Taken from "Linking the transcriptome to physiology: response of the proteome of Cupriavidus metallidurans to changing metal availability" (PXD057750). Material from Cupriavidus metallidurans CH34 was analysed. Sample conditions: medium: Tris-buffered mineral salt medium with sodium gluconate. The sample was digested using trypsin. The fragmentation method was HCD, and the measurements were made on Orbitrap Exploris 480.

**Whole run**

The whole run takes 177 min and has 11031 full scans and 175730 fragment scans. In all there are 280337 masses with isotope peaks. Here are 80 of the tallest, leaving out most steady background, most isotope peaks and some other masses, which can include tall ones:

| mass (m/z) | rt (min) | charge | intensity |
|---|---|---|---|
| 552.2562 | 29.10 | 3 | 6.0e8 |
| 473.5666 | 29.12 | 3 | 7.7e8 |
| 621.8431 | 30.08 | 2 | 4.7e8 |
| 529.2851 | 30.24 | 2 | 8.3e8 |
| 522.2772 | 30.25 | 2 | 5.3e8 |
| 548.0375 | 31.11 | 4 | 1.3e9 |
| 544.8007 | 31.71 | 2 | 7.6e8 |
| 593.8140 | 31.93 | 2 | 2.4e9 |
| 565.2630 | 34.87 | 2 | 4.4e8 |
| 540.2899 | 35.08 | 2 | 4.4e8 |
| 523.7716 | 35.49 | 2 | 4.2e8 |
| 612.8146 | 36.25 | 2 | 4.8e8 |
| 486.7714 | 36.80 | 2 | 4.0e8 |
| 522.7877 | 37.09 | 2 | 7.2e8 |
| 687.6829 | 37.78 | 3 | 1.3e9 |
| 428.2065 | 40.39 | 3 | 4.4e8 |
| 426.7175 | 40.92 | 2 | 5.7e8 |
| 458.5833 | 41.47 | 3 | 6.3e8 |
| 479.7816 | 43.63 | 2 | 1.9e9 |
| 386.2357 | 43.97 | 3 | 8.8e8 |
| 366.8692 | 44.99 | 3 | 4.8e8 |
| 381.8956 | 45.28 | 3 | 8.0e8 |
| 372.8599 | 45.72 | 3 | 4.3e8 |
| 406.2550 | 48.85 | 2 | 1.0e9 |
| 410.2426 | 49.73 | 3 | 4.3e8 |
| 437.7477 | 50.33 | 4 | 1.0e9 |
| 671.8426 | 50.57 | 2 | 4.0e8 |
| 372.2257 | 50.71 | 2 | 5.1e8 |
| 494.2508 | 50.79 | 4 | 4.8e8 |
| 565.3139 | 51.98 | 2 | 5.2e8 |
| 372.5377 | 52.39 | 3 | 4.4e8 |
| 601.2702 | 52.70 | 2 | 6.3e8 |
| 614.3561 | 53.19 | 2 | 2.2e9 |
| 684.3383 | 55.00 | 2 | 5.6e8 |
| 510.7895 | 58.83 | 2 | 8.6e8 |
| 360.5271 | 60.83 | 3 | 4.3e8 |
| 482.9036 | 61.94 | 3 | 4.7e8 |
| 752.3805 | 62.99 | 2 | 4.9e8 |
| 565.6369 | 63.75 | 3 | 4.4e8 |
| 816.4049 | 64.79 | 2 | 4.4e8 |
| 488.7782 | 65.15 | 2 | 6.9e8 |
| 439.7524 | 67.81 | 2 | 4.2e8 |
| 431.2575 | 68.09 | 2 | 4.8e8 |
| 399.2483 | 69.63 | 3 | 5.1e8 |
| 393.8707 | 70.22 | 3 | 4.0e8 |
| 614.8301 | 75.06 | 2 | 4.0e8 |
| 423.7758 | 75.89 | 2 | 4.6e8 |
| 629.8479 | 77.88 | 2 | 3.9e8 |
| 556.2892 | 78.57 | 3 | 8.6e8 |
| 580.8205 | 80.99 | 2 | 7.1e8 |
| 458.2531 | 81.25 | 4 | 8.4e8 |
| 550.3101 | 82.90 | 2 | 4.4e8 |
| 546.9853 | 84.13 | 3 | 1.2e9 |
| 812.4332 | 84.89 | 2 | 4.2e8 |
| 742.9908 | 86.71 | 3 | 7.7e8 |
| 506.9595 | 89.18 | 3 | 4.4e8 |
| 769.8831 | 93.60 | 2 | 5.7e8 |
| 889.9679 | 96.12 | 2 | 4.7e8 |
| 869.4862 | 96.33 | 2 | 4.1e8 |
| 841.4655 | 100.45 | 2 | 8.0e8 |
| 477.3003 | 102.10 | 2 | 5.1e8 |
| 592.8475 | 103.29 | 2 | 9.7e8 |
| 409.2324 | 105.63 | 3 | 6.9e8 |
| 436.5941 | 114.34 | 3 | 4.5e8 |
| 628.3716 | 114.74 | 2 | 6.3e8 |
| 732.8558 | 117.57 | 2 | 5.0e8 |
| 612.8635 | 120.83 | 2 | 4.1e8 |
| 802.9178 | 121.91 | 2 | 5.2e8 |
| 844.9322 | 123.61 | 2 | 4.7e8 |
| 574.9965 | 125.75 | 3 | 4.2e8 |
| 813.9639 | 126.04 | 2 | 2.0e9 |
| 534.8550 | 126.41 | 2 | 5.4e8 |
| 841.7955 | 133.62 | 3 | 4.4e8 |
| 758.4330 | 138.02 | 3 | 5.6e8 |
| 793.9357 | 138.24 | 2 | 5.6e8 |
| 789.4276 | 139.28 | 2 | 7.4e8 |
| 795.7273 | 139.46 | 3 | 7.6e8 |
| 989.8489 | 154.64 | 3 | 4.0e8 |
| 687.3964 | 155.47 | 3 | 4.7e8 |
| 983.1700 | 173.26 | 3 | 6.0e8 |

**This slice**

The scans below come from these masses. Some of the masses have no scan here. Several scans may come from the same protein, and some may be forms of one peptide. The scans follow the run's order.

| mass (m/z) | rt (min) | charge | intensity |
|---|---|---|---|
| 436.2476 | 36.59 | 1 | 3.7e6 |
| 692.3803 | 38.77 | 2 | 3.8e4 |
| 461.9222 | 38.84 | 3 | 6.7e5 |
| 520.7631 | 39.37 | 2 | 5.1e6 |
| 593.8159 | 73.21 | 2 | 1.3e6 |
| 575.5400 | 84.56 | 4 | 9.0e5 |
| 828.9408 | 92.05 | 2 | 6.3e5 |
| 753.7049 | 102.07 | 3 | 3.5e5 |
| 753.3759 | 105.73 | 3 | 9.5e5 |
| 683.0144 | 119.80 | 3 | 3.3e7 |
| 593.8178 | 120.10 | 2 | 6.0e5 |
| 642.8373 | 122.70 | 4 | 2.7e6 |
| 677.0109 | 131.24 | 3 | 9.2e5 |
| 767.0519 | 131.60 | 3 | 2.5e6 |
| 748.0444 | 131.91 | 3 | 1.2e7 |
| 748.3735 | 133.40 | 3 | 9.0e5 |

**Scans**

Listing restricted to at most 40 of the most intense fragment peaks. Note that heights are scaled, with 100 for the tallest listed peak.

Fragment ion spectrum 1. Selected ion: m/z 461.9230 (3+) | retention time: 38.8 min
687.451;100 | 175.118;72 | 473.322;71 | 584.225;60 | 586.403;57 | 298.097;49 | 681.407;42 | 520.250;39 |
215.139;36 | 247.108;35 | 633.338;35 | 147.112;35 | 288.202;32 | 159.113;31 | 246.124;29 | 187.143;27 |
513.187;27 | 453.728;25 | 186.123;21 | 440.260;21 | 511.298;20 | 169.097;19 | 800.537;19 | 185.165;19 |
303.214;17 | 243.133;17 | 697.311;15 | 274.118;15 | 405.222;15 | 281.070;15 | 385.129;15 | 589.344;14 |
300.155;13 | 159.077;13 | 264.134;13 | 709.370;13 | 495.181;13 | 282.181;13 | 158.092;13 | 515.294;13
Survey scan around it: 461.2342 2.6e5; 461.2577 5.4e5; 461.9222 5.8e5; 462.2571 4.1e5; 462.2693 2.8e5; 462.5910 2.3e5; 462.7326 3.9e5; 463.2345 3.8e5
Interpreted peaks: 158.092 is y1-NH3+; 175.118 is y1+; 187.143 is int. LT-CO; 215.139 is int. LT; 288.202 is y2+; 298.097 is b2+; 385.129 is b3+; 473.322 is y3+; 495.181 is b4-H2O+; 513.187 is b4+; 584.225 is b5+; 586.403 is y4+; 687.451 is y5+; 697.311 is b6+; 800.537 is y6+
Top hit: C(+57.02)HSQALTIK(+57.02)LR
Est. probability: 90%

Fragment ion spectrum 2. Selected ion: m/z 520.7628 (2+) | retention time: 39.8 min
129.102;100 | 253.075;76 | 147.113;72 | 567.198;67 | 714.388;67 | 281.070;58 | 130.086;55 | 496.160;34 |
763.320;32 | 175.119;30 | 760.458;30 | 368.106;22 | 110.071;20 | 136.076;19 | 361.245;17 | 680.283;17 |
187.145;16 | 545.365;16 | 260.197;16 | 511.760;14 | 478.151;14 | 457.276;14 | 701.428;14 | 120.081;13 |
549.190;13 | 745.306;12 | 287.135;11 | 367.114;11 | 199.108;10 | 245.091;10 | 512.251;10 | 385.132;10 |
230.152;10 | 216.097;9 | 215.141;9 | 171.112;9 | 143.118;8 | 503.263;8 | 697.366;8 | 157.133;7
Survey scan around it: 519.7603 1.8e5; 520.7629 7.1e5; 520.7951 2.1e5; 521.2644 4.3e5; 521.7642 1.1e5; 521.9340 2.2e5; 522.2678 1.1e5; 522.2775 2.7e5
Interpreted peaks: 110.071 is imm(H); 129.102 is y1-H2O+; 130.086 is y1-NH3+; 147.113 is y1+; 187.145 is int. LT-CO; 215.141 is int. LT; 216.097 is int. SQ; 253.075 is a2+; 260.197 is y2+; 281.070 is b2+; 287.135 is int. SQA; 361.245 is y3+; 368.106 is b3+; 478.151 is b4-H2O+; 496.160 is b4+; 511.760 is p-H2O++; 512.251 is p-NH3++; 545.365 is y5+; 549.190 is b5-H2O+; 567.198 is b5+; 680.283 is b6+; 760.458 is y7+; 763.320 is b7-H2O+
Top hit: C(+39.99)HSQALTIK
Est. probability: 75%

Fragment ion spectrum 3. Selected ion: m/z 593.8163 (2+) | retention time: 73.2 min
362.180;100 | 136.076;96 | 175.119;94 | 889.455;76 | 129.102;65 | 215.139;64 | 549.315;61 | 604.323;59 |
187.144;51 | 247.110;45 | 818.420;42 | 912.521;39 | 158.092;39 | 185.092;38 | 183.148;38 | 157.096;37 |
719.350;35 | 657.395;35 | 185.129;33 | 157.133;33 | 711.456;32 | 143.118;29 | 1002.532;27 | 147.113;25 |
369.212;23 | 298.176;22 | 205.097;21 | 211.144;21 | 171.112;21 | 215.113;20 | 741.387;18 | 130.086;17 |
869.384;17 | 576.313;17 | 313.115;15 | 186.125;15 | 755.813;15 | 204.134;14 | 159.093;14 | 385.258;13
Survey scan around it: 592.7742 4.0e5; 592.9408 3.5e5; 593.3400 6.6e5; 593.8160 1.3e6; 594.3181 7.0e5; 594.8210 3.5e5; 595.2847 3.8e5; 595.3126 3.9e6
Interpreted peaks: 157.096 is a2+; 158.092 is y1-NH3+; 175.119 is y1+; 185.092 is b2+; 298.176 is b3+; 369.212 is b4+; 604.323 is y5+; 719.350 is y6+; 818.420 is y7+; 889.455 is y8+; 1002.532 is y9+
Top hit: SPIAVDGLC(+57.02)VR
Est. probability: 99%

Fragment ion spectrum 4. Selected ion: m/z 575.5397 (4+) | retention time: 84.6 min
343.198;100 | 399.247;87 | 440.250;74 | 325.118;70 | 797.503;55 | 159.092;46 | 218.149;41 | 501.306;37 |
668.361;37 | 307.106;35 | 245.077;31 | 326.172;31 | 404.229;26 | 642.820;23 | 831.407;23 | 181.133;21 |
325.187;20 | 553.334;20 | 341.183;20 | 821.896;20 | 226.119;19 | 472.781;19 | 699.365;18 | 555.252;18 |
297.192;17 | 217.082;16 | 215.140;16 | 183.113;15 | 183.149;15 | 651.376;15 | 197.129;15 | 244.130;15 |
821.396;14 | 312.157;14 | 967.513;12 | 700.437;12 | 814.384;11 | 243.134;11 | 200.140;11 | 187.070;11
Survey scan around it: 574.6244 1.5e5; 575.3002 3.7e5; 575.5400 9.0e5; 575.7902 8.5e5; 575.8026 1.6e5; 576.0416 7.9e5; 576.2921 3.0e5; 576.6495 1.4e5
Interpreted peaks: 159.092 is imm(W); 187.070 is int. EG; 197.129 is int. VP; 200.140 is y2-H2O+; 215.140 is int. IE-CO; 218.149 is y2+; 226.119 is b2-H2O+; 243.134 is int. IE; 244.130 is b2+; 312.157 is int. DVP; 325.187 is b3-H2O+; 326.172 is b3-NH3+; 343.198 is b3+; 404.229 is y3+; 440.250 is b4+; 553.334 is b5+; 642.820 is b11++; 668.361 is b6+; 814.384 is y7-NH3+; 831.407 is y7+; 967.513 is b8+
Top hit: KDVPLDE(+57.02)IEGMLAANNQWAK
Est. probability: 45%
Other possibilities: KDVPLDEIEGM(+57.02)LAANNQWAK, probability 15%; KDVPLDEIE(+57.02)GMLAANNQWAK, probability 5%
The site of the modification is ambiguous.

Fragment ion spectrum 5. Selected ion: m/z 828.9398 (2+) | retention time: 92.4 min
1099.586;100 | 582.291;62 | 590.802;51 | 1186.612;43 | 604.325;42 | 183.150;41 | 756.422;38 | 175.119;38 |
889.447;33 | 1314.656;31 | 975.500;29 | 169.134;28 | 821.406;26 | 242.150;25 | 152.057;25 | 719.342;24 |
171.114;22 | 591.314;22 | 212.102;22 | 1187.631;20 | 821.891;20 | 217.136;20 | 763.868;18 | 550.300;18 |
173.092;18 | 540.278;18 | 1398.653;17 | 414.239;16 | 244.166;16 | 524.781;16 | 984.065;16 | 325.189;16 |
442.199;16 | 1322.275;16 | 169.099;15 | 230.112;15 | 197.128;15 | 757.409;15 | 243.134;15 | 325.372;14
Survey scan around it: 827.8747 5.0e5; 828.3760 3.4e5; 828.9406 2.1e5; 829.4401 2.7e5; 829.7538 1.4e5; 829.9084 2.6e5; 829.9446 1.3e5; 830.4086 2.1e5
Compared with scan 3, the neutral mass is about 470.25 Da heavier. Recurring here: scan 3's y1+, y5+, y6+ and y8+.
Interpreted peaks: 171.114 is b2+; 175.119 is y1+; 212.102 is int. GAT-H2O; 230.112 is int. GAT; 242.150 is b3+; 325.189 is b4-H2O+; 540.278 is b7-H2O+; 550.300 is y10++; 604.325 is y5+; 719.342 is y6+; 889.447 is y8+; 1099.586 is y10+; 1186.612 is y11+
Top hit: LGATGASPIAVDGLC(+57.02)VR
Est. probability: 99%

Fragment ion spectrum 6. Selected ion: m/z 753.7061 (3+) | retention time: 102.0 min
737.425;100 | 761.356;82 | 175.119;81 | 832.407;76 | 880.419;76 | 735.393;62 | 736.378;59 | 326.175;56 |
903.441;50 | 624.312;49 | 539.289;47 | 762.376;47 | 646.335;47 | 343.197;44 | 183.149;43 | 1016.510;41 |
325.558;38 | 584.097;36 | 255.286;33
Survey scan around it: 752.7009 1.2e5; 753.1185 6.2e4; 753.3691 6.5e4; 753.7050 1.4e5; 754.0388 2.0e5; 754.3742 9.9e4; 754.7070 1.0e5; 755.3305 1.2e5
Interpreted peaks: 326.175 is b3-NH3+; 343.197 is b3+; 646.335 is y5+; 761.356 is y6+; 832.407 is y7+; 903.441 is y8+; 1016.510 is y9+
Top hit: KDVPLDEIEGM(+15.99)LAAN(+0.98)NQWAK
Est. probability: 80%
Other possibilities: KDVPLDEIEGM(+15.99)LAANN(+0.98)QWAK, probability 5%
The site of the modification is ambiguous.

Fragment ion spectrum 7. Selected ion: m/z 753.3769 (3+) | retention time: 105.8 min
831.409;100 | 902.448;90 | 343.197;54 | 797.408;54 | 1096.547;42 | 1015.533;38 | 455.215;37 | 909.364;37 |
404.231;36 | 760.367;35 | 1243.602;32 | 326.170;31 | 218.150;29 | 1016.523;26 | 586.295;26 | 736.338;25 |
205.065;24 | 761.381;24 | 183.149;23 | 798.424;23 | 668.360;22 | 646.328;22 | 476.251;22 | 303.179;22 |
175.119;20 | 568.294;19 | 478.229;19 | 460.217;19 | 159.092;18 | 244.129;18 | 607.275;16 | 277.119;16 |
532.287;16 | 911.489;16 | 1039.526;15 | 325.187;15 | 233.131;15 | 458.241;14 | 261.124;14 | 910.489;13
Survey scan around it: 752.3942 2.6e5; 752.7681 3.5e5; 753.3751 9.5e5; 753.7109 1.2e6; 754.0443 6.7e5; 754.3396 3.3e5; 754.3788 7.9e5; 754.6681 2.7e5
Interpreted peaks: 159.092 is imm(W); 205.065 is int. GM(+15.99); 218.150 is y2+; 233.131 is int. M(+15.99)L-CO; 244.129 is b2+; 261.124 is int. M(+15.99)L; 325.187 is b3-H2O+; 326.170 is b3-NH3+; 343.197 is b3+; 404.231 is y3+; 455.215 is int. PLDE; 532.287 is y4+; 568.294 is int. PLDEI; 646.328 is y5+; 668.360 is b6+; 760.367 is y6+; 797.408 is b7+; 831.409 is y7+; 902.448 is y8+; 910.489 is b8+; 1015.533 is y9+; 1039.526 is b9+; 1096.547 is b10+; 1243.602 is b11+
Top hit: KDVPLDEIEGM(+15.99)LAANNQWAK
Est. probability: 99%

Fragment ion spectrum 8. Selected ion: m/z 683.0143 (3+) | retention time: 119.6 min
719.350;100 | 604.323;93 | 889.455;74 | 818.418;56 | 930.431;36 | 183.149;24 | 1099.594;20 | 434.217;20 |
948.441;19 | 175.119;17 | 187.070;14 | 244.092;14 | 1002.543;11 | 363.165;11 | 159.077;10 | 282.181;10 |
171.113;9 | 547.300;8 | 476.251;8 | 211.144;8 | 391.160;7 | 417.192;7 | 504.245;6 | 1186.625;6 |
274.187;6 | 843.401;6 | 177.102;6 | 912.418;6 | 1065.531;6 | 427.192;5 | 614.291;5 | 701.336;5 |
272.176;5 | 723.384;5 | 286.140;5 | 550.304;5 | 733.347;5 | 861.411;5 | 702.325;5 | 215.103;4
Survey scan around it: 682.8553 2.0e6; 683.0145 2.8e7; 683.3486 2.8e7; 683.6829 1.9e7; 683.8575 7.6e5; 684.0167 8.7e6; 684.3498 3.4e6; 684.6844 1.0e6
Against scan 5, the neutral mass is about 390.16 Da heavier. Recurring here: scan 5's y1+, y5+, y6+, y8+, y10+, y10++ and y11+.
Interpreted peaks: 159.077 is a2+; 171.113 is int. LG; 175.119 is y1+; 183.149 is int. PI-CO; 187.070 is b2+; 211.144 is int. PI; 215.103 is int. VD; 244.092 is b3+; 274.187 is y2+; 282.181 is int. PIA; 286.140 is int. AVD; 363.165 is a4+; 391.160 is b4+; 417.192 is y3-NH3+; 434.217 is y3+; 476.251 is a5+; 504.245 is b5+; 547.300 is y4+; 550.304 is y10++; 604.323 is y5+; 614.291 is b7-H2O+; 701.336 is y6-H2O+; 702.325 is y6-NH3+; 719.350 is y6+; 733.347 is b8+; 818.418 is y7+; 843.401 is b10-H2O+; 861.411 is b10+; 889.455 is y8+; 930.431 is b11-H2O+; 948.441 is b11+; 1002.543 is y9+; 1099.594 is y10+; 1186.625 is y11+
Top hit: GEGFLGATGASPIAVDGLC(+57.02)VR
Est. probability: 99%

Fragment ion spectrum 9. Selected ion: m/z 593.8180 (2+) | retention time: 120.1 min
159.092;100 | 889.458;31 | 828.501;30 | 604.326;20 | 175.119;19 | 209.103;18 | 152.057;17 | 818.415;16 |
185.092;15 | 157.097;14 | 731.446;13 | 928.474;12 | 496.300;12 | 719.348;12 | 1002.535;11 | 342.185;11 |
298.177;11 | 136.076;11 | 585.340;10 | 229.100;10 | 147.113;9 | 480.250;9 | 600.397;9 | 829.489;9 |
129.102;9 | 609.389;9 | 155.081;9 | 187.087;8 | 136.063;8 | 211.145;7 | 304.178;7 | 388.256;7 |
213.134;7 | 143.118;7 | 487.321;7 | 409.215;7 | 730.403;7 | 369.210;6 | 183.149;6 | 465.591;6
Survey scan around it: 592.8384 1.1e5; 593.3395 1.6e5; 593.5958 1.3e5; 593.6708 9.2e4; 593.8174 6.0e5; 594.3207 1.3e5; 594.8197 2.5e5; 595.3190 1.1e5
The same precursor as scan 3, but 47 min later. Recurring here: scan 3's b3+, b4+, y1+, y5+, y6+, y7+, y8+ and y9+.
Interpreted peaks: 157.097 is a2+; 175.119 is y1+; 185.092 is b2+; 298.177 is b3+; 369.210 is b4+; 604.326 is y5+; 719.348 is y6+; 818.415 is y7+; 889.458 is y8+; 1002.535 is y9+
Top hit: SPIAVDGLC(+57.02)VR
Est. probability: 99%

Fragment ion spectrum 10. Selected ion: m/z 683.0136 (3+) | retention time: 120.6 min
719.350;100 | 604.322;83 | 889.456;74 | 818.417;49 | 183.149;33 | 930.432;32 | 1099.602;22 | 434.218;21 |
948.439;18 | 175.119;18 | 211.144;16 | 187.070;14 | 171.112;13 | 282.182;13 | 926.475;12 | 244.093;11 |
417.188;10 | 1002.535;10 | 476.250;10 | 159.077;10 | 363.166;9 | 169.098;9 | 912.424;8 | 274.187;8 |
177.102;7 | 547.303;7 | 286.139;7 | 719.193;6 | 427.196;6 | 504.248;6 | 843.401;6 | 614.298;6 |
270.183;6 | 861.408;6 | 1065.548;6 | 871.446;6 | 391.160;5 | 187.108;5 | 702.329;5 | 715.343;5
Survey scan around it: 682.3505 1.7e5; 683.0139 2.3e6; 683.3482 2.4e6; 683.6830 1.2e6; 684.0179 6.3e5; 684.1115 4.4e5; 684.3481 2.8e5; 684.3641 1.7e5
Same precursor as scan 8. Recurring here: scan 8's y3+, y4+, y5+, y6+, y7+, y8+, y9+ and y10+.
Interpreted peaks: 159.077 is a2+; 171.112 is int. LG; 175.119 is y1+; 183.149 is int. PI-CO; 187.070 is b2+; 211.144 is int. PI; 244.093 is b3+; 274.187 is y2+; 282.182 is int. PIA; 286.139 is int. AVD; 363.166 is a4+; 391.160 is b4+; 417.188 is y3-NH3+; 434.218 is y3+; 476.250 is a5+; 504.248 is b5+; 547.303 is y4+; 604.322 is y5+; 614.298 is b7-H2O+; 702.329 is y6-NH3+; 715.343 is b8-H2O+; 719.350 is y6+; 818.417 is y7+; 843.401 is b10-H2O+; 861.408 is b10+; 871.446 is y8-H2O+; 889.456 is y8+; 930.432 is b11-H2O+; 948.439 is b11+; 1002.535 is y9+; 1099.602 is y10+
Top hit: GEGFLGATGASPIAVDGLC(+57.02)VR
Est. probability: 99%

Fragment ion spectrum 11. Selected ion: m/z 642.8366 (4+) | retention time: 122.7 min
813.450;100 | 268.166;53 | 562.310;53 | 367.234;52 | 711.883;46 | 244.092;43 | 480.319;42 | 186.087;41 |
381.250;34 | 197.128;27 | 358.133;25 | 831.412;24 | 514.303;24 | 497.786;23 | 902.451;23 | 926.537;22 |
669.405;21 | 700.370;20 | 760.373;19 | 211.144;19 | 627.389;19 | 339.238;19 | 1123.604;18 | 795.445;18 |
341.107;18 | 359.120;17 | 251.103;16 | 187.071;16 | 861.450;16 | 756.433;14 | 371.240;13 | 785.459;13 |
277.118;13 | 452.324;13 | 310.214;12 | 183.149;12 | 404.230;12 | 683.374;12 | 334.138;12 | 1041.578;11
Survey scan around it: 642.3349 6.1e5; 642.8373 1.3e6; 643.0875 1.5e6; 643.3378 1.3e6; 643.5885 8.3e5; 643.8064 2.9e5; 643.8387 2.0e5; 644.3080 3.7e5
Interpreted peaks: 310.214 is int. VPL; 404.230 is y3+; 497.786 is b8++; 562.310 is b9++; 669.405 is b5+; 683.374 is b11++; 711.883 is b12++; 760.373 is y6+; 831.412 is y7+; 902.451 is y8+; 1123.604 is b9+
Top hit: LRK(+57.02)DVPLDEIEGMLAANNQWAK
Est. probability: 30%
Other possibilities: (+57.02)-LRKDVPLDEIEGMLAANNQWAK, probability 5%
The site of the modification is ambiguous.

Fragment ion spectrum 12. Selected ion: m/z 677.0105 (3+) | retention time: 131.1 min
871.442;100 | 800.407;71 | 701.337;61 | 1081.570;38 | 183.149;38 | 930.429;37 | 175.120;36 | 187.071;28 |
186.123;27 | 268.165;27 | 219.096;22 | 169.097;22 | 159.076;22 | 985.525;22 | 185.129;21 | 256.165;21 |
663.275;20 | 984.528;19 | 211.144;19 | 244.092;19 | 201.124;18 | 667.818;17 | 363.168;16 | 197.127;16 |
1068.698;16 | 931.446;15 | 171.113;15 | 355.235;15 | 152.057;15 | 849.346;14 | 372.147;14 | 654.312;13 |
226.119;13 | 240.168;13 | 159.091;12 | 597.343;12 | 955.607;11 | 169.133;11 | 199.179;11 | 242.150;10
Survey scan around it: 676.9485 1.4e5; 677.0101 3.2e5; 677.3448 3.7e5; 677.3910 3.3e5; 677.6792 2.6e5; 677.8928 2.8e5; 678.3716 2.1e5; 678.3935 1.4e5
Interpreted peaks: 159.076 is a2+; 171.113 is int. LG; 175.120 is y1+; 183.149 is int. PI-CO; 185.129 is int. IA; 187.071 is b2+; 211.144 is int. PI; 242.150 is int. LGA; 244.092 is b3+; 701.337 is y6+; 800.407 is y7+; 871.442 is y8+; 930.429 is b11-H2O+; 984.528 is y9+; 985.525 is y9+ isotope; 1081.570 is y10+
Top hit: GEGFLGATGASPIAVD(-18.01)GLC(+57.02)VR
Est. probability: 35%

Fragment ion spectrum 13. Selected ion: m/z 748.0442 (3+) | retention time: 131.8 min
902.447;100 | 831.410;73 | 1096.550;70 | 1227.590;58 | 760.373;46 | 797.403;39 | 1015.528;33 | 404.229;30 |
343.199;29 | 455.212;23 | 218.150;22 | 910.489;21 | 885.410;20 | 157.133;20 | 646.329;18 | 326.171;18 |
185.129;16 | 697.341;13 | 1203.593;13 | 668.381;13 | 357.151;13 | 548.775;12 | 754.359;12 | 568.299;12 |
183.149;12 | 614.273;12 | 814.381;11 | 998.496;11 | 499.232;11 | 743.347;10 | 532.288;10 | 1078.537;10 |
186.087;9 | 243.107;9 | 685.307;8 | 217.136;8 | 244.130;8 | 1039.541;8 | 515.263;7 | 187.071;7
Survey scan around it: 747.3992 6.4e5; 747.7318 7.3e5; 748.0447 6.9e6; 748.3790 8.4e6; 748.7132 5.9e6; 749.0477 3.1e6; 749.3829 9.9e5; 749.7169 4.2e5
Relative to scan 7, this peptide measures about 16.00 Da lighter. Recurring here: scan 7's y2+, y3+, y4+, y5+, y6+, y7+, y8+ and y9+. Shifted by that mass: scan 7's b11+ to 1227.590.
Interpreted peaks: 157.133 is int. LA-CO; 185.129 is int. LA; 186.087 is int. AN; 187.071 is int. EG; 218.150 is y2+; 243.107 is int. NQ; 244.130 is b2+; 326.171 is b3-NH3+; 343.199 is b3+; 357.151 is int. NNQ; 404.229 is y3+; 455.212 is int. PLDE; 515.263 is y4-NH3+; 532.288 is y4+; 548.775 is b10++; 568.299 is int. PLDEI; 646.329 is y5+; 697.341 is int. PLDEIE; 743.347 is y6-NH3+; 760.373 is y6+; 797.403 is b7+; 814.381 is y7-NH3+; 831.410 is y7+; 902.447 is y8+; 910.489 is b8+; 998.496 is y9-NH3+; 1015.528 is y9+; 1078.537 is b10-H2O+; 1096.550 is b10+; 1203.593 is y11+; 1227.590 is b11+
Top hit: KDVPLDEIEGMLAANNQWAK
Est. probability: 99%

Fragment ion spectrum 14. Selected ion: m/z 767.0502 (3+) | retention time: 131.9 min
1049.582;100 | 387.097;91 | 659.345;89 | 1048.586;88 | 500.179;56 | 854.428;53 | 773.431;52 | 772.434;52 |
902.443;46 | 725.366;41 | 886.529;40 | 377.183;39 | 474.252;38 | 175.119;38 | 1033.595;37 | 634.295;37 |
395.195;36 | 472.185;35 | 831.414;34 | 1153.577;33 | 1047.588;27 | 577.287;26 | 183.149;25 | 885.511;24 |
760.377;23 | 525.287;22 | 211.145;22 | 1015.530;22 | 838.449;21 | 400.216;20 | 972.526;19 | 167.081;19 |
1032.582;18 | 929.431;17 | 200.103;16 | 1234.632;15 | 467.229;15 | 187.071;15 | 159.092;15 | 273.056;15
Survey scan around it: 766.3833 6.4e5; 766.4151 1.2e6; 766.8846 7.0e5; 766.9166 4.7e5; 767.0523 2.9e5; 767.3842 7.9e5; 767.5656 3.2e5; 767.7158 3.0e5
Interpreted peaks: 159.092 is imm(W); 400.216 is b3+; 577.287 is b10++; 634.295 is b11-NH3++; 760.377 is y6+; 831.414 is y7+; 854.428 is b7+; 902.443 is y8+; 1015.530 is y9+; 1153.577 is b10+
Top hit: K(+57.02)DVPLDEIEGMLAANNQWAK
Est. probability: 30%
Other possibilities: (+57.02)-KDVPLDEIEGMLAANNQWAK, probability 5%
The site of the modification is ambiguous.

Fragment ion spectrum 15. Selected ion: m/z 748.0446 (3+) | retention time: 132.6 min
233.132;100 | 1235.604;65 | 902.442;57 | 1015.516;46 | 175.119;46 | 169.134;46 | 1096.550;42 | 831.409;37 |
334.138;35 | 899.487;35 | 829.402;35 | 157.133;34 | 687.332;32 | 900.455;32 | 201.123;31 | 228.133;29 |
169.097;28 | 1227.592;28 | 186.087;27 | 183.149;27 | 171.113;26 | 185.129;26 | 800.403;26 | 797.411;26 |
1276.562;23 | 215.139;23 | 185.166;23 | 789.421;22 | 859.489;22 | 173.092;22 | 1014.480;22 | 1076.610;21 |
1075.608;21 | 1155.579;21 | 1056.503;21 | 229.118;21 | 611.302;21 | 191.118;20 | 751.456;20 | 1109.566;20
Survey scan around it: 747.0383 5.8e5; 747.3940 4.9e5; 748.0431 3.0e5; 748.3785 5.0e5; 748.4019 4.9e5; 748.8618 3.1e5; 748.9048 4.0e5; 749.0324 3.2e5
Same precursor as scan 13. Recurring here: scan 13's b7+, b10+, b11+, y7+, y8+ and y9+.
Interpreted peaks: 201.123 is y2-NH3+; 797.411 is b7+; 831.409 is y7+; 902.442 is y8+; 1015.516 is y9+; 1096.550 is b10+; 1227.592 is b11+
Top hit: KDVPLDEIEGMLAANNQWAK
Est. probability: 90%

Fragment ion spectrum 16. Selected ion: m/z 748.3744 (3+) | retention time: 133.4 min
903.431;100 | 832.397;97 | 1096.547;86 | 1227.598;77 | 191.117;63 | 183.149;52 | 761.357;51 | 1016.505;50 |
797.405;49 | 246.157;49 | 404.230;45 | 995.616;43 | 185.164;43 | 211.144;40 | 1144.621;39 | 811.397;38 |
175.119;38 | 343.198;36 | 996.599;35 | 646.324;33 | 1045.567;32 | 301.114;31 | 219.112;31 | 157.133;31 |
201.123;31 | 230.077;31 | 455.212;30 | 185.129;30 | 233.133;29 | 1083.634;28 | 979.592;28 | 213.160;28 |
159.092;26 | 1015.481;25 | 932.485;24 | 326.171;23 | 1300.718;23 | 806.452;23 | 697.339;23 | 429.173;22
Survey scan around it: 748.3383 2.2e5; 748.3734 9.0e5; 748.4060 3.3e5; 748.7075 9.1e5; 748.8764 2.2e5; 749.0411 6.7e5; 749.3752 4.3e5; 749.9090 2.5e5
Relative to scan 15, this peptide measures about 0.99 Da heavier. Recurring here: scan 15's b7+, b10+ and b11+. Moved by the same mass: that scan's y7+ to 832.397, y8+ to 903.431, y9+ to 1016.505.
Interpreted peaks: 157.133 is int. LA-CO; 159.092 is imm(W); 183.149 is int. PL-CO; 185.129 is int. LA; 201.123 is y2-NH3+; 211.144 is int. PL; 230.077 is int. N(+0.98)N; 301.114 is int. AN(+0.98)N; 326.171 is b3-NH3+; 343.198 is b3+; 404.230 is y3+; 429.173 is int. AN(+0.98)NQ; 455.212 is int. PLDE; 646.324 is y5+; 697.339 is int. PLDEIE; 761.357 is y6+; 797.405 is b7+; 832.397 is y7+; 903.431 is y8+; 1016.505 is y9+; 1096.547 is b10+; 1227.598 is b11+
Top hit: KDVPLDEIEGMLAAN(+0.98)NQWAK
Est. probability: 75%
Other possibilities: KDVPLDEIEGMLAANN(+0.98)QWAK, probability 10%
The site of the modification is ambiguous.

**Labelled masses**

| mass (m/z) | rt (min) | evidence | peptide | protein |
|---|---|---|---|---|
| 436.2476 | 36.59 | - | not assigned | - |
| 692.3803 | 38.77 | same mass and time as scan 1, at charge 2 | C(+57.02)HSQALTIK(+57.02)LR | asd |
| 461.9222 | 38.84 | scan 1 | C(+57.02)HSQALTIK(+57.02)LR | asd |
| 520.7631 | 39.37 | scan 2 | C(+39.99)HSQALTIK (uncertain) | asd, if the peptide is right |
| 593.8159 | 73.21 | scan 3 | SPIAVDGLC(+57.02)VR | asd |
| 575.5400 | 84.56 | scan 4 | KDVPLDE(+57.02)IEGMLAANNQWAK (only a guess) | asd, if the peptide is right |
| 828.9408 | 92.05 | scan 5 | LGATGASPIAVDGLC(+57.02)VR | asd |
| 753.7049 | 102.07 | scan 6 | KDVPLDEIEGM(+15.99)LAAN(+0.98)NQWAK (site uncertain) | asd |
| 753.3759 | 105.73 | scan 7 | KDVPLDEIEGM(+15.99)LAANNQWAK | asd |
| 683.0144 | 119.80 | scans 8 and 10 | GEGFLGATGASPIAVDGLC(+57.02)VR | asd |
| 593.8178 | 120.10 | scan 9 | SPIAVDGLC(+57.02)VR | asd |
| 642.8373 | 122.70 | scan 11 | LRK(+57.02)DVPLDEIEGMLAANNQWAK (only a guess) | asd, if the peptide is right |
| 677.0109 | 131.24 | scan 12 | GEGFLGATGASPIAVD(-18.01)GLC(+57.02)VR (only a guess) | asd, if the peptide is right |
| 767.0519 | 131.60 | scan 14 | K(+57.02)DVPLDEIEGMLAANNQWAK (only a guess) | asd, if the peptide is right |
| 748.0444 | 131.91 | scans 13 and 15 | KDVPLDEIEGMLAANNQWAK | asd |
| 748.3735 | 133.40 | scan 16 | KDVPLDEIEGMLAAN(+0.98)NQWAK (site uncertain) | asd |

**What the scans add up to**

- Scans 1, 3, 5, 6, 7, 8, 9, 10, 13, 15 and 16: 5 peptides of Aspartate-semialdehyde dehydrogenase (asd, Q1LKH8). These scans cover residues 256-276 and 282-312 of its 378 residues. Scans 2, 4, 11, 12 and 14 may belong here too.